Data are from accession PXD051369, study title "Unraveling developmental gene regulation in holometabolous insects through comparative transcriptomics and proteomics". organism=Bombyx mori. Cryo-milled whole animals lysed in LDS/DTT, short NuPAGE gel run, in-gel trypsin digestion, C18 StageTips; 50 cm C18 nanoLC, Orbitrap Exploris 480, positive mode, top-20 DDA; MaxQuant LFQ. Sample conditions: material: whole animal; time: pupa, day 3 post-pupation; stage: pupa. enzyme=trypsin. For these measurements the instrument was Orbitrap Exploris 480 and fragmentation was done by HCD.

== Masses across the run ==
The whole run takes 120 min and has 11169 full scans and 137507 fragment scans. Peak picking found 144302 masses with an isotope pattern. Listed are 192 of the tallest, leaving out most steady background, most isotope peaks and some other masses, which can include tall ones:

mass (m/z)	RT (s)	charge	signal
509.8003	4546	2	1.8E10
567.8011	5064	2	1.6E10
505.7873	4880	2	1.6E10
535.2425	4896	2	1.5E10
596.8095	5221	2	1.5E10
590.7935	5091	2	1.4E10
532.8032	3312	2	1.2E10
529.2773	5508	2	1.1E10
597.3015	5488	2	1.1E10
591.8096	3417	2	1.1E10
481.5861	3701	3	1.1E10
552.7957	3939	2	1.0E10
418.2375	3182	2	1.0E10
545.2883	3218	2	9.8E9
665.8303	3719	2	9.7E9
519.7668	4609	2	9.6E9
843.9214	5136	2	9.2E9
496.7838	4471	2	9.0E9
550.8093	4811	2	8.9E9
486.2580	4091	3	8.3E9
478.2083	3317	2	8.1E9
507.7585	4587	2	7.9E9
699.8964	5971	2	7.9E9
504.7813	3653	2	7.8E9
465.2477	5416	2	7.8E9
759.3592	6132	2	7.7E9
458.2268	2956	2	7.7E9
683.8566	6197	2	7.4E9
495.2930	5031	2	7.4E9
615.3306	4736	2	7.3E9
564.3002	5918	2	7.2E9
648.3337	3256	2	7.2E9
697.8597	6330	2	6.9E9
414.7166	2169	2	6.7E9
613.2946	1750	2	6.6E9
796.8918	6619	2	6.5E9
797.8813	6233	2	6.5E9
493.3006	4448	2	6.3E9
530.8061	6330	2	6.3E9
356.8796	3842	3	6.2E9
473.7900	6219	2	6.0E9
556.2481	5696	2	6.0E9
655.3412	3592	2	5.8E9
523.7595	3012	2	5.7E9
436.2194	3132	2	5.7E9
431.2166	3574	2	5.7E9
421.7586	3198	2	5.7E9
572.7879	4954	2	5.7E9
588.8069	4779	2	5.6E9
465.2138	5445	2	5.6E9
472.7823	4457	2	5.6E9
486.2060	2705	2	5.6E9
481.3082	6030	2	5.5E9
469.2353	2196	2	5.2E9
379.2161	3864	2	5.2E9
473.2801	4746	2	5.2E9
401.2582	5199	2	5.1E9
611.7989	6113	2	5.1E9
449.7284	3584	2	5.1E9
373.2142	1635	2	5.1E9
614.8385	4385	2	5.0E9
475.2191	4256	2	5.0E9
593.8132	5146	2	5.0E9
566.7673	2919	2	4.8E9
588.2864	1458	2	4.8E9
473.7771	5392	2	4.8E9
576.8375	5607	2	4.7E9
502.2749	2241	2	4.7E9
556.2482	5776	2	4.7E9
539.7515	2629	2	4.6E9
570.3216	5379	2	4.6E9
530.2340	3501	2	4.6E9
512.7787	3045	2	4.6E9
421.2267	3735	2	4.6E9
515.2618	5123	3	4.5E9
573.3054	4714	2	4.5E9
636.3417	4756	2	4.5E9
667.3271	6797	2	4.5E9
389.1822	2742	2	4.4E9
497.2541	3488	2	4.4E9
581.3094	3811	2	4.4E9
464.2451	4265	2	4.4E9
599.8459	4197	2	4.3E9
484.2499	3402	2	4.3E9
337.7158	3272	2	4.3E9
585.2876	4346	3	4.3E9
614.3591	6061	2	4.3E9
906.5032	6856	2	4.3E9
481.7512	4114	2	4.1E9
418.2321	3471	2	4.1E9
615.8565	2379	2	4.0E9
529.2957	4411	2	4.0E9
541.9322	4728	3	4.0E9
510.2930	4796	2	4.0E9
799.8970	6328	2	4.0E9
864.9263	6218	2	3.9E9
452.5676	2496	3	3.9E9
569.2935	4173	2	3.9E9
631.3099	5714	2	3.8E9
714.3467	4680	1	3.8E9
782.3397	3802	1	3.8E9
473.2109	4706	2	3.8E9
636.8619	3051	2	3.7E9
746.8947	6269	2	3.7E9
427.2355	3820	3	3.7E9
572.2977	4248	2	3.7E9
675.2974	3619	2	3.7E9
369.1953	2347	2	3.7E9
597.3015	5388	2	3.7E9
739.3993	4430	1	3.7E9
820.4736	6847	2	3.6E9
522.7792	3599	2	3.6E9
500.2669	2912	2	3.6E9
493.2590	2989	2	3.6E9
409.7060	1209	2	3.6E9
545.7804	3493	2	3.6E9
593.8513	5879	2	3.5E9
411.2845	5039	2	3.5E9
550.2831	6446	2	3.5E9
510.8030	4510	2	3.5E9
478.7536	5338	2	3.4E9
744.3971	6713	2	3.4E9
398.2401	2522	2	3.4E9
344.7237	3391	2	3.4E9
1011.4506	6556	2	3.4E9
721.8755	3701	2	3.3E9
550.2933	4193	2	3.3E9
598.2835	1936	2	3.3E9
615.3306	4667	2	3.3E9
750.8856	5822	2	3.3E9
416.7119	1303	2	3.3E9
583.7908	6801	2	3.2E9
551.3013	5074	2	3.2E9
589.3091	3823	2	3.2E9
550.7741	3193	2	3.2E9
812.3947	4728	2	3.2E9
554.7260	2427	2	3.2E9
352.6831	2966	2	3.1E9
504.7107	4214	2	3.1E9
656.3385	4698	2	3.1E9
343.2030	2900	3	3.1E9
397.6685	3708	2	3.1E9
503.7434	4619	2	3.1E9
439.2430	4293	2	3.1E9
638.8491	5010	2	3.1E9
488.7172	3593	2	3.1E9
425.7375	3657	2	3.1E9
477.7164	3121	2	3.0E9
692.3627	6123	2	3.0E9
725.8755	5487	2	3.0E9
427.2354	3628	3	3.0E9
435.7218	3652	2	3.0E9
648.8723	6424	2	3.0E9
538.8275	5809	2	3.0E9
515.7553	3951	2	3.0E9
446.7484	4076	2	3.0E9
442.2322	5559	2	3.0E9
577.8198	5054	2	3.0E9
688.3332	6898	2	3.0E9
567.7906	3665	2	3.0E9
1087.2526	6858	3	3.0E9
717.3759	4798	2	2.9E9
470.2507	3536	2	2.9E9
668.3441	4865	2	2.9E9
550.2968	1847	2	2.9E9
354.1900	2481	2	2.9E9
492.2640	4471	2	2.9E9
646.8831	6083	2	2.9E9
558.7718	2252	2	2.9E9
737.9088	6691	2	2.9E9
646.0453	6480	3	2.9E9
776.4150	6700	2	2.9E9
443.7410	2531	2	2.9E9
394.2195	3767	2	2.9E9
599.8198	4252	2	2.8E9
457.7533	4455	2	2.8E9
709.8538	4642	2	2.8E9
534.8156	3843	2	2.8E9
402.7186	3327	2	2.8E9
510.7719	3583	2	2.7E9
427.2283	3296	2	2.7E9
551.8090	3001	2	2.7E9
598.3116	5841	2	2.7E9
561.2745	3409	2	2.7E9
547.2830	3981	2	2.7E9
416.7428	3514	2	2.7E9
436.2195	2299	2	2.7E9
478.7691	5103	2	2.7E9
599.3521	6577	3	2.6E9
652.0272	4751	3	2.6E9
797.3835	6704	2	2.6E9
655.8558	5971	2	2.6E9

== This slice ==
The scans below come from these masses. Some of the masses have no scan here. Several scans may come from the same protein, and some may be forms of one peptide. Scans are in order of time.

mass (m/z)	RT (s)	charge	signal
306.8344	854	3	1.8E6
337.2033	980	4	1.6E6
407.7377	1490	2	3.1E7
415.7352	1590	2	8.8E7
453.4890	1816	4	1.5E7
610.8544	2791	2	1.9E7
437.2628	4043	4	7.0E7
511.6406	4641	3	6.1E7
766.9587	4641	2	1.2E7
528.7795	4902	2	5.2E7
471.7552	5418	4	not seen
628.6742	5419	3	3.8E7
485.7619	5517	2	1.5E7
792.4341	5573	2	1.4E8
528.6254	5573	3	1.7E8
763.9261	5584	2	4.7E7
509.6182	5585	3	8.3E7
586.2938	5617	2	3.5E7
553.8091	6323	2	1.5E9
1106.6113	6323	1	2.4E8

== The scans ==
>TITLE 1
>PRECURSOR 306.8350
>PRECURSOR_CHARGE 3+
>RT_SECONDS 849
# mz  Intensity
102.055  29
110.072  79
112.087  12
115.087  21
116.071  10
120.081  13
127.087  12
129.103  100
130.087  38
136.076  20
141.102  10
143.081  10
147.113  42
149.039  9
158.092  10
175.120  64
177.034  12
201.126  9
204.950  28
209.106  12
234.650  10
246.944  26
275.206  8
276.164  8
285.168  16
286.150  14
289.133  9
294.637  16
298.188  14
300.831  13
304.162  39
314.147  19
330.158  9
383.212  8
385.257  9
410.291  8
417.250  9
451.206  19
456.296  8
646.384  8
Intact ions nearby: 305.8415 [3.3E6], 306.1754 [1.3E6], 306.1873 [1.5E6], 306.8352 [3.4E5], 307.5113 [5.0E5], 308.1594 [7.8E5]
Proposed peptide: (ac)-RDHHALK
Certainty: toss-up, 55%
From: Low molecular mass lipoprotein PBMHP-6 (P09334), if the peptide is right
Peak labels: 110.07 -> imm(H), 112.09 -> imm(R-NH3), 129.10 -> y1-H2O, 130.09 -> y1-NH3, 147.11 -> y1, 234.65 -> y4^2+, 286.15 -> a2, 294.64 -> b4^2+, 300.83 -> precursor-H2O^3+, 314.15 -> b2, 330.16 -> b5^2+, 451.21 -> b3

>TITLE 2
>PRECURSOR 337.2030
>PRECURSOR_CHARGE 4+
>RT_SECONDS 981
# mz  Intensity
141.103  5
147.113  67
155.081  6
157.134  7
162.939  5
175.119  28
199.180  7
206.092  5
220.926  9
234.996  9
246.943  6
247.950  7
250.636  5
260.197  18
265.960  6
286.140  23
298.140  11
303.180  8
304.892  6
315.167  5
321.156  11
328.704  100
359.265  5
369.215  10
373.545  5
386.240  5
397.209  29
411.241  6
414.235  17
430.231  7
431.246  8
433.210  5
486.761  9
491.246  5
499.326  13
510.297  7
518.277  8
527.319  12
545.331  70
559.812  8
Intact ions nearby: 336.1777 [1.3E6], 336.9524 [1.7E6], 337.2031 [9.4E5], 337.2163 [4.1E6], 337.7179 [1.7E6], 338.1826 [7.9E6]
Proposed peptide: LINKRDHHALK as its M+1 isotope
Certainty: near certain, 98%
From: Low molecular mass lipoprotein PBMHP-6 (P09334)
Peak labels: 147.11 -> y1, 199.18 -> a2, 260.20 -> y2, 303.18 -> y5^2+, 373.55 -> y9^3+, 411.24 -> y10^3+, 430.23 -> y7-NH3^2+, 559.81 -> y9^2+

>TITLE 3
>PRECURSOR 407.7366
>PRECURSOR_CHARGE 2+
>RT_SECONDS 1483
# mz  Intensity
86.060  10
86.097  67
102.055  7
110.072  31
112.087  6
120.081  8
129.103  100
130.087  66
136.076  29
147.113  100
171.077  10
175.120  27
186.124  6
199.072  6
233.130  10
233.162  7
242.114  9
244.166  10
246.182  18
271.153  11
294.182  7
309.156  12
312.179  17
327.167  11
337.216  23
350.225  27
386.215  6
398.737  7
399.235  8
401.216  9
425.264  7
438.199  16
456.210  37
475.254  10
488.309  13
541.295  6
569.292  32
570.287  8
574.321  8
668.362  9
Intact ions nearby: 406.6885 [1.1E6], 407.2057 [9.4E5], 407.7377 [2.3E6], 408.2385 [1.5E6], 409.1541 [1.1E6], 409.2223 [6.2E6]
Proposed peptide: (+26)-DGKEIVK
Certainty: likely, 80%
From: Low molecular mass lipoprotein PBMHP-6 (P09334), if the peptide is right
Peak labels: 86.10 -> imm(L/I), 102.06 -> imm(E), 129.10 -> y1-H2O, 130.09 -> y1-NH3, 147.11 -> y1, 171.08 -> a2, 186.12 -> internal GK, 199.07 -> b2, 246.18 -> y2, 309.16 -> b3-H2O, 327.17 -> b3, 337.22 -> y6^2+, 438.20 -> b4-H2O, 456.21 -> b4, 488.31 -> y4, 569.29 -> b5, 668.36 -> b6

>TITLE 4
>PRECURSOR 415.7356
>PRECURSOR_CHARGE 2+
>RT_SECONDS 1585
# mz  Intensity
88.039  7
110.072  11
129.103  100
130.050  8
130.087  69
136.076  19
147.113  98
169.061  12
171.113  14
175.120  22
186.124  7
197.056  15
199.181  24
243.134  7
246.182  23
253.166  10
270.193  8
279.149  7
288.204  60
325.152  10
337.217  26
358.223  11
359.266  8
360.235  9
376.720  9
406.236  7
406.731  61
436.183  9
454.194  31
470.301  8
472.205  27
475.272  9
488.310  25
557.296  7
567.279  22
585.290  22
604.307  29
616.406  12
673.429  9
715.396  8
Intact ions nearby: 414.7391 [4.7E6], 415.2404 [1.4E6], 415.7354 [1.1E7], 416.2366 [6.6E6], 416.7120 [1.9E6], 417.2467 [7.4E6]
Proposed peptide: (ac)-DGKEIVK
Certainty: very likely, 85%
From: Low molecular mass lipoprotein PBMHP-6 (P09334)
Peak labels: 88.04 -> imm(D), 129.10 -> y1-H2O, 130.05 -> a1, 130.09 -> y1-NH3, 147.11 -> y1, 186.12 -> internal GK, 197.06 -> b2-H2O, 243.13 -> internal EI, 246.18 -> y2, 325.15 -> b3-H2O, 337.22 -> y6^2+, 359.27 -> y3, 406.73 -> precursor-H2O^2+, 454.19 -> b4-H2O, 470.30 -> y4-H2O, 472.21 -> b4, 488.31 -> y4, 557.30 -> a5, 567.28 -> b5-H2O, 585.29 -> b5, 616.41 -> y5, 673.43 -> y6

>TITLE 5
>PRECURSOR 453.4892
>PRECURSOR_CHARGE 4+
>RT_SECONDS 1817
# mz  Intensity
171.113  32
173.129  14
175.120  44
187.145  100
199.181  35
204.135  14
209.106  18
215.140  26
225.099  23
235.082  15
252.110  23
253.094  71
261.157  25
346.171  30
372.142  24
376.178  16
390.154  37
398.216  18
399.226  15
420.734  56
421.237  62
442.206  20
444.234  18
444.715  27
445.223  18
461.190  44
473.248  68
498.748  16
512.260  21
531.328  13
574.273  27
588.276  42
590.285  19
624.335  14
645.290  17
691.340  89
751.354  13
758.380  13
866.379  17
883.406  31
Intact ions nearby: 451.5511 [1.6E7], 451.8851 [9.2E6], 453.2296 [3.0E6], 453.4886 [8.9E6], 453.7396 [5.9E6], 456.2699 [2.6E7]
Proposed peptide: DHHALKLIDQQNHNK
Certainty: near certain, 99%
From: Low molecular mass lipoprotein PBMHP-6 (P09334)
Peak labels: 225.10 -> a2, 235.08 -> b2-H2O, 253.09 -> b2, 261.16 -> y2, 372.14 -> b3-H2O, 376.18 -> y6-NH3^2+, 390.15 -> b3, 398.22 -> y3, 399.23 -> b7-H2O^2+, 442.21 -> y7^2+, 461.19 -> b4, 498.75 -> y8^2+, 512.26 -> y4, 574.27 -> b5, 751.35 -> y6-NH3, 866.38 -> y7-NH3, 883.41 -> y7

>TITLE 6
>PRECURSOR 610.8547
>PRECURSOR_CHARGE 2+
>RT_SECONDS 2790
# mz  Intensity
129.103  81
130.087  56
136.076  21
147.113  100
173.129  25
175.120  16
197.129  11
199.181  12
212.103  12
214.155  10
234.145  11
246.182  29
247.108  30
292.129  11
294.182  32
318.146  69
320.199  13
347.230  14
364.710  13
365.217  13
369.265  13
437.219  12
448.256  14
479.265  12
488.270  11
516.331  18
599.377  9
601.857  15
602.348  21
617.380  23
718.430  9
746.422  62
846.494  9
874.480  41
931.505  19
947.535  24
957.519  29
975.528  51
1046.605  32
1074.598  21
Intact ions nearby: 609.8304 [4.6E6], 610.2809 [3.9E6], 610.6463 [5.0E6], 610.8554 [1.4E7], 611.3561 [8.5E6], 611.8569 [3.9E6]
Proposed peptide: RVIFTEQTVK
Certainty: near certain, 99%
From: Low molecular mass lipoprotein PBMHP-6 (P09334)
Peak labels: 129.10 -> y1-H2O, 130.09 -> y1-NH3, 147.11 -> y1, 246.18 -> y2, 347.23 -> y3, 364.71 -> b6-H2O^2+, 369.27 -> b3, 479.27 -> b8-H2O^2+, 488.27 -> b8^2+, 516.33 -> b4, 601.86 -> precursor-H2O^2+, 602.35 -> precursor-NH3^2+, 617.38 -> b5, 718.43 -> a6, 746.42 -> b6, 874.48 -> b7, 947.54 -> a8, 957.52 -> b8-H2O, 975.53 -> b8, 1046.61 -> a9, 1074.60 -> b9

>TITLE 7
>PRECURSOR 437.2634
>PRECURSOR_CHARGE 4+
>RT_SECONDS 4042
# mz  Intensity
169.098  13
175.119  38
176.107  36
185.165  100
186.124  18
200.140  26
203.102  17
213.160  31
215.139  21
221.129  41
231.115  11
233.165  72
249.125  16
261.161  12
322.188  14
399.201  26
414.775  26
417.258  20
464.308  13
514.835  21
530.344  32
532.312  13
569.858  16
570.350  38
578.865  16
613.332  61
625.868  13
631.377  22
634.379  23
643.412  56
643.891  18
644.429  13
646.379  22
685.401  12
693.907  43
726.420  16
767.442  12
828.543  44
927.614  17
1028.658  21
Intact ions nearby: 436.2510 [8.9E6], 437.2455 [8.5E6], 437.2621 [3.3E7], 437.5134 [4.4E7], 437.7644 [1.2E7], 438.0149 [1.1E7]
Proposed peptide: VIFTEQTVK(cam)LINKR
Certainty: likely, 75%
From: Low molecular mass lipoprotein PBMHP-6 (P09334), if the peptide is right
Peak labels: 175.12 -> y1, 185.17 -> a2, 213.16 -> b2, 221.13 -> internal FT-CO, 231.12 -> internal FT-H2O, 233.17 -> internal IF-CO, 249.13 -> internal FT, 261.16 -> internal IF, 414.78 -> y6^2+, 417.26 -> y3, 464.31 -> y7^2+, 514.84 -> y8^2+, 530.34 -> y4, 569.86 -> y9-H2O^2+, 570.35 -> y9-NH3^2+, 578.87 -> y9^2+, 634.38 -> y10-H2O^2+, 685.40 -> y11-NH3^2+, 693.91 -> y11^2+, 767.44 -> y12^2+, 828.54 -> y6, 927.61 -> y7, 1028.66 -> y8

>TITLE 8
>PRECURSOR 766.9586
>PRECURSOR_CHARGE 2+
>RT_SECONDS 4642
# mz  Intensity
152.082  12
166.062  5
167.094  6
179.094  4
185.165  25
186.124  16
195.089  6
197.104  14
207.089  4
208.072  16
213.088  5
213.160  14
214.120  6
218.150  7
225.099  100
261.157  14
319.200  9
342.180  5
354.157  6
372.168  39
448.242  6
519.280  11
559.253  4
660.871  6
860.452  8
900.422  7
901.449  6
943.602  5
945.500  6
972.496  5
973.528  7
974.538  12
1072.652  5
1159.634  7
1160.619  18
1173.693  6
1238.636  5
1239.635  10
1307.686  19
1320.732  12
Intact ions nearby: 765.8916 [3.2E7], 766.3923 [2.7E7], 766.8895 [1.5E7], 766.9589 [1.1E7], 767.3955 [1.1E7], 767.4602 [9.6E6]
Proposed peptide: VIFTEQTVKLINK
Certainty: very likely, 90%
From: Low molecular mass lipoprotein PBMHP-6 (P09334)
Peak labels: 185.17 -> a2, 213.16 -> b2, 261.16 -> y2, 660.87 -> y11^2+, 901.45 -> b8-NH3, 943.60 -> y8, 1072.65 -> y9, 1173.69 -> y10, 1320.73 -> y11
Looks chimeric with: SHFWLNNIAETAK, 2+, precursor 765.89. Ions: 218.15 -> y2, 225.10 -> b2, 319.20 -> y3, 372.17 -> b3, 448.24 -> y4, 519.28 -> y5, 860.45 -> y8

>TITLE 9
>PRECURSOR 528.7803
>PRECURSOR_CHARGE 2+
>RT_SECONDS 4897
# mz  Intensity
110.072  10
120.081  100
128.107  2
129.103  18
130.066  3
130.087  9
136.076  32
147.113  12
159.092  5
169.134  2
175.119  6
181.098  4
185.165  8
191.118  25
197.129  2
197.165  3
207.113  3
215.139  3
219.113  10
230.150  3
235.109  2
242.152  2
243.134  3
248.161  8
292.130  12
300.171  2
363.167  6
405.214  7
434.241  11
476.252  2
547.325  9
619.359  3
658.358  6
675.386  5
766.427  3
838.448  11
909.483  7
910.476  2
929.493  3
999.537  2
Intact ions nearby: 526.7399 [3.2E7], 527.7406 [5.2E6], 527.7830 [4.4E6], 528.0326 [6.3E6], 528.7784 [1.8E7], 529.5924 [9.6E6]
Proposed peptide: FAYQLWTK
Certainty: near certain, 99%
From: Low molecular mass lipoprotein PBMHP-6 (P09334)
Peak labels: 120.08 -> imm(F), 129.10 -> y1-H2O, 130.09 -> y1-NH3, 136.08 -> imm(Y), 147.11 -> y1, 159.09 -> imm(W), 191.12 -> a2, 207.11 -> internal AY-CO, 219.11 -> b2, 230.15 -> y2-H2O, 235.11 -> internal AY, 242.15 -> internal QL, 248.16 -> y2, 292.13 -> internal YQ, 300.17 -> internal LW, 363.17 -> internal AYQ, 405.21 -> internal YQL, 434.24 -> y3, 476.25 -> internal AYQL, 547.33 -> y4, 658.36 -> y5-NH3, 675.39 -> y5, 838.45 -> y6, 909.48 -> y7

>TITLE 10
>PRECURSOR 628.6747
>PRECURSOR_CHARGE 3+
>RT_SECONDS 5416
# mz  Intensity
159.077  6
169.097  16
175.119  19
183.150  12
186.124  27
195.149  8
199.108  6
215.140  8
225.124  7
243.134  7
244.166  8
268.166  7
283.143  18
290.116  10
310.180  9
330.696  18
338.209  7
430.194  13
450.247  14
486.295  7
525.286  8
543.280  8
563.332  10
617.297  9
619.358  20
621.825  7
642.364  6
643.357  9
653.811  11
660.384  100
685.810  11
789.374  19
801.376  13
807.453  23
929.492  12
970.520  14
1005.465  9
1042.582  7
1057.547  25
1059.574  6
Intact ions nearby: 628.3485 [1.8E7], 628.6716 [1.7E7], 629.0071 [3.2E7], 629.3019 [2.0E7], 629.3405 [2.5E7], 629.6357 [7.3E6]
Proposed peptide: DGKEIVK(cam)SYFPIQFR
Certainty: likely, 75%
From: Low molecular mass lipoprotein PBMHP-6 (P09334), if the peptide is right
Peak labels: 175.12 -> y1, 186.12 -> internal GK, 215.14 -> internal EI-CO, 225.12 -> internal EI-H2O, 243.13 -> internal EI, 283.14 -> b3-H2O, 330.70 -> y5^2+, 430.19 -> b4, 450.25 -> y3, 543.28 -> b5, 563.33 -> y4, 643.36 -> y5-NH3, 660.38 -> y5, 807.45 -> y6, 970.52 -> y7, 1057.55 -> y8

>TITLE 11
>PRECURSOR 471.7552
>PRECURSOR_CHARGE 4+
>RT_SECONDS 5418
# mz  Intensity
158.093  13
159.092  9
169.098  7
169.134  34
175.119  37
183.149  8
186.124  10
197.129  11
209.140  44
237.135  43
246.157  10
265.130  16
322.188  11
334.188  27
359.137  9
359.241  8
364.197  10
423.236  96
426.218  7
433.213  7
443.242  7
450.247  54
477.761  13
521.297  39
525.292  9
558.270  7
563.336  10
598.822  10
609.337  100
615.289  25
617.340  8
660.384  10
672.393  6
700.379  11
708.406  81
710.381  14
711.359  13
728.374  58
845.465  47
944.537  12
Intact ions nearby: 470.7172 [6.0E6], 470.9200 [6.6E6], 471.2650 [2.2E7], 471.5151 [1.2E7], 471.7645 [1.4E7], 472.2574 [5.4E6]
Proposed peptide: (cam)-DGKEIVKSYFPIQFR
Certainty: long shot, 15%
Other possibilities: DGK(cam)EIVKSYFPIQFR [long shot, 10%]; DGKEIVK(cam)SYFPIQFR [long shot, 10%]
Too few site-determining ions to place the modification firmly.
From: Low molecular mass lipoprotein PBMHP-6 (P09334), if the peptide is right
Peak labels (best match): 158.09 -> y1-NH3, 175.12 -> y1, 322.19 -> y2, 450.25 -> y3, 563.34 -> y4, 660.38 -> y5

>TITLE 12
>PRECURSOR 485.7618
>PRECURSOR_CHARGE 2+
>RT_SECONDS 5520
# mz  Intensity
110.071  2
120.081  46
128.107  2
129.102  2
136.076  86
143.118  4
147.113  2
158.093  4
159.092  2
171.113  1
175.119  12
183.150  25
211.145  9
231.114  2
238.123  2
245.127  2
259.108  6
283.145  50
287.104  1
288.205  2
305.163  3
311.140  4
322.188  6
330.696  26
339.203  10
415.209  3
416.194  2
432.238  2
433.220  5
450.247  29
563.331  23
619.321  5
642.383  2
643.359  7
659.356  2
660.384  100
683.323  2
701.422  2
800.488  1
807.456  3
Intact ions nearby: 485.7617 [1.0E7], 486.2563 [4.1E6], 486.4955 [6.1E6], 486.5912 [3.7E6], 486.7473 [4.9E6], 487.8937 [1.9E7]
Proposed peptide: YFPIQFR
Certainty: near certain, 99%
From: Low molecular mass lipoprotein PBMHP-6 (P09334)
Peak labels: 120.08 -> imm(F), 136.08 -> imm(Y), 158.09 -> y1-NH3, 175.12 -> y1, 183.15 -> internal PI-CO, 211.15 -> internal PI, 245.13 -> internal FP, 283.15 -> a2, 305.16 -> y2-NH3, 311.14 -> b2, 322.19 -> y2, 330.70 -> y5^2+, 339.20 -> internal PIQ, 432.24 -> y3-H2O, 433.22 -> y3-NH3, 450.25 -> y3, 563.33 -> y4, 643.36 -> y5-NH3, 660.38 -> y5, 807.46 -> y6

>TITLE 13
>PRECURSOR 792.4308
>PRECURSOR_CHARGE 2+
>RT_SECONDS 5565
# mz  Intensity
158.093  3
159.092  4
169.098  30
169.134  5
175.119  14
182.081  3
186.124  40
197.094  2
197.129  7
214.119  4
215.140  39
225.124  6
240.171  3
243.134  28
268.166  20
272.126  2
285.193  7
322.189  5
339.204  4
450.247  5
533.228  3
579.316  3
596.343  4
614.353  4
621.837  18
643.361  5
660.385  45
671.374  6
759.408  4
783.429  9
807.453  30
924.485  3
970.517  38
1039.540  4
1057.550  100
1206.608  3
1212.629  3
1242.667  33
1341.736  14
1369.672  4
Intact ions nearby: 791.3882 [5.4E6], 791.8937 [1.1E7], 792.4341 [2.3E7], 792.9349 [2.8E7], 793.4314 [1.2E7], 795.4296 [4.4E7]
Relative to scan 12, the neutral mass is about 613.34 Da heavier. Shared peaks include that scan's y1, y2, y3, y5 and y6. Moved by the same mass: that scan's b2 to 924.49 (b7 here).
Proposed peptide: EIVK(cam)SYFPIQFR
Certainty: very likely, 90%
From: Low molecular mass lipoprotein PBMHP-6 (P09334)
Peak labels: 158.09 -> y1-NH3, 175.12 -> y1, 215.14 -> a2, 225.12 -> b2-H2O, 243.13 -> b2, 285.19 -> internal VK(cam), 322.19 -> y2, 339.20 -> internal PIQ, 450.25 -> y3, 596.34 -> b5-H2O, 614.35 -> b5, 621.84 -> y9^2+, 643.36 -> y5-NH3, 660.39 -> y5, 671.37 -> y10^2+, 759.41 -> b6-H2O, 783.43 -> precursor-H2O^2+, 807.45 -> y6, 924.49 -> b7, 970.52 -> y7, 1039.54 -> y8-H2O, 1057.55 -> y8, 1242.67 -> y9, 1341.74 -> y10

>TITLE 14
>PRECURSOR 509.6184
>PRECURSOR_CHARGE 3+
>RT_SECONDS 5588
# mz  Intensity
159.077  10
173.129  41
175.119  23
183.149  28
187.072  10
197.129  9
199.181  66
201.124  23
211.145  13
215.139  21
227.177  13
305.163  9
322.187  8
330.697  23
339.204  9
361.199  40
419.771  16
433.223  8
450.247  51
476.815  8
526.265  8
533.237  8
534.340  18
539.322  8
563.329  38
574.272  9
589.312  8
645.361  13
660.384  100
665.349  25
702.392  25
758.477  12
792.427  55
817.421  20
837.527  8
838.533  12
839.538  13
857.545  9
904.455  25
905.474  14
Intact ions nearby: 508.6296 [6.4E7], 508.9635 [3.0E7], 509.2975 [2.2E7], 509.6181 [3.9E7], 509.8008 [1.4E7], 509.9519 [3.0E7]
Relative to scan 13, this peptide measures about 57.01 Da lighter. Recurring here: scan 13's y1, y2, y3 and y5.
Proposed peptide: EIVKSYFPIQFR
Certainty: very likely, 90%
From: Low molecular mass lipoprotein PBMHP-6 (P09334)
Peak labels: 175.12 -> y1, 215.14 -> a2, 305.16 -> y2-NH3, 322.19 -> y2, 330.70 -> y5^2+, 339.20 -> internal PIQ, 433.22 -> y3-NH3, 450.25 -> y3, 526.27 -> internal KSYF, 539.32 -> b5-H2O, 563.33 -> y4, 660.38 -> y5, 702.39 -> b6-H2O

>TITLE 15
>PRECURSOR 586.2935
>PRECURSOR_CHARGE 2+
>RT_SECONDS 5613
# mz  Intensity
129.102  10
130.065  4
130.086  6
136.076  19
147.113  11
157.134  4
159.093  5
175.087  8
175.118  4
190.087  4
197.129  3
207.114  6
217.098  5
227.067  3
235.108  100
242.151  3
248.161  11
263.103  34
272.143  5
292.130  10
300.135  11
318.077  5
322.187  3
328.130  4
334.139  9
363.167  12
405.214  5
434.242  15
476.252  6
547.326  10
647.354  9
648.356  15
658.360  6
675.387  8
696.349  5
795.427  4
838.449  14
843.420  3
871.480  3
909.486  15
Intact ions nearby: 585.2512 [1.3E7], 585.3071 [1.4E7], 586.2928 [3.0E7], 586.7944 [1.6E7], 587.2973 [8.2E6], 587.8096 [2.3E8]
Compared with scan 9, this peptide measures about 115.03 Da heavier. Recurring here: that scan's y1, y2, y3, y4, y5, y6 and y7. Moved by the same mass: scan 9's b2 to 334.14 (b3 here).
Proposed peptide: DFAYQLWTK
Certainty: near certain, 99%
From: Low molecular mass lipoprotein PBMHP-6 (P09334)
Peak labels: 129.10 -> y1-H2O, 130.09 -> y1-NH3, 136.08 -> imm(Y), 147.11 -> y1, 159.09 -> imm(W), 235.11 -> a2, 242.15 -> internal QL, 248.16 -> y2, 263.10 -> b2, 292.13 -> internal YQ, 334.14 -> b3, 363.17 -> internal AYQ, 405.21 -> internal YQL, 434.24 -> y3, 476.25 -> internal AYQL, 547.33 -> y4, 658.36 -> y5-NH3, 675.39 -> y5, 838.45 -> y6, 909.49 -> y7

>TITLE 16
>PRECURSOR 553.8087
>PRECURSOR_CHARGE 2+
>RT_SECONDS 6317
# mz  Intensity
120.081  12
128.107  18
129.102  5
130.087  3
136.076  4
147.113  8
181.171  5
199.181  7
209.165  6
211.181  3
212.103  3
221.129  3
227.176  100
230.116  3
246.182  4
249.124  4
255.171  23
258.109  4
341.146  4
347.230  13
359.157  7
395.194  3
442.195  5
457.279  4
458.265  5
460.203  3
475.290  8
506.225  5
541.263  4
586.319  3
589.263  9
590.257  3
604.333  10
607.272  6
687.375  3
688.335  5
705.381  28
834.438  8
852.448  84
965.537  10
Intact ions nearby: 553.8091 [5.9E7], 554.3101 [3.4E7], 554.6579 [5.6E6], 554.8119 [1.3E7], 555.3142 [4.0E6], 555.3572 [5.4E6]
Against scan 6, this peptide measures about 114.09 Da lighter. Shared peaks include that scan's y1, y2 and y3. Moved by the same mass: that scan's b3 to 255.17 (b2 here).
Proposed peptide: (ac)-VIFTEQTVK
Certainty: very likely, 85%
From: Low molecular mass lipoprotein PBMHP-6 (P09334)
Peak labels: 120.08 -> imm(F), 129.10 -> y1-H2O, 130.09 -> y1-NH3, 147.11 -> y1, 212.10 -> internal QT-H2O, 221.13 -> internal FT-CO, 227.18 -> a2, 230.12 -> internal QT, 246.18 -> y2, 249.12 -> internal FT, 255.17 -> b2, 258.11 -> internal EQ, 341.15 -> internal TEQ-H2O, 347.23 -> y3, 359.16 -> internal TEQ, 457.28 -> y4-H2O, 458.27 -> y4-NH3, 460.20 -> internal TEQT, 475.29 -> y4, 506.23 -> internal FTEQ, 586.32 -> y5-H2O, 604.33 -> y5, 687.38 -> y6-H2O, 705.38 -> y6, 834.44 -> y7-H2O, 852.45 -> y7, 965.54 -> y8

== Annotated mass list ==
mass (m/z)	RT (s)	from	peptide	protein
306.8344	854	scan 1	(ac)-RDHHALK (uncertain)	Low molecular mass lipoprotein PBMHP-6 (P09334), if the peptide is right
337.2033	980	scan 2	LINKRDHHALK as its M+1 isotope	Low molecular mass lipoprotein PBMHP-6 (P09334)
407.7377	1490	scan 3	(+26)-DGKEIVK (uncertain)	Low molecular mass lipoprotein PBMHP-6 (P09334), if the peptide is right
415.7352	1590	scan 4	(ac)-DGKEIVK	Low molecular mass lipoprotein PBMHP-6 (P09334)
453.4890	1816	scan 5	DHHALKLIDQQNHNK	Low molecular mass lipoprotein PBMHP-6 (P09334)
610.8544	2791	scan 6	RVIFTEQTVK	Low molecular mass lipoprotein PBMHP-6 (P09334)
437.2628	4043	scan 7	VIFTEQTVK(cam)LINKR (uncertain)	Low molecular mass lipoprotein PBMHP-6 (P09334), if the peptide is right
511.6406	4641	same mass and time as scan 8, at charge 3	VIFTEQTVKLINK	Low molecular mass lipoprotein PBMHP-6 (P09334)
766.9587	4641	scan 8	VIFTEQTVKLINK	Low molecular mass lipoprotein PBMHP-6 (P09334)
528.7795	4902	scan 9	FAYQLWTK	Low molecular mass lipoprotein PBMHP-6 (P09334)
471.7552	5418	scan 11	(cam)-DGKEIVKSYFPIQFR (only a guess)	Low molecular mass lipoprotein PBMHP-6 (P09334), if the peptide is right
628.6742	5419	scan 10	DGKEIVK(cam)SYFPIQFR (uncertain)	Low molecular mass lipoprotein PBMHP-6 (P09334), if the peptide is right
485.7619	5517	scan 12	YFPIQFR	Low molecular mass lipoprotein PBMHP-6 (P09334)
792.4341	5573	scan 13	EIVK(cam)SYFPIQFR	Low molecular mass lipoprotein PBMHP-6 (P09334)
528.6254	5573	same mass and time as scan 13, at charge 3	EIVK(cam)SYFPIQFR	Low molecular mass lipoprotein PBMHP-6 (P09334)
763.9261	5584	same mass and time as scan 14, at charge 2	EIVKSYFPIQFR	Low molecular mass lipoprotein PBMHP-6 (P09334)
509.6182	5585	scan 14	EIVKSYFPIQFR	Low molecular mass lipoprotein PBMHP-6 (P09334)
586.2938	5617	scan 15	DFAYQLWTK	Low molecular mass lipoprotein PBMHP-6 (P09334)
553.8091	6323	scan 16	(ac)-VIFTEQTVK	Low molecular mass lipoprotein PBMHP-6 (P09334)
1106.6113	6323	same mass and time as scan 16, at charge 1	(ac)-VIFTEQTVK	Low molecular mass lipoprotein PBMHP-6 (P09334)

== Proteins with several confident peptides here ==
- Scans 2, 4, 5, 6, 8, 9, 12, 13, 14, 15 and 16: 10 peptides of Low molecular mass lipoprotein PBMHP-6 (P09334). These scans cover residues 78-130 of its 256 residues. Scans 1, 3, 7, 10 and 11 may belong here too.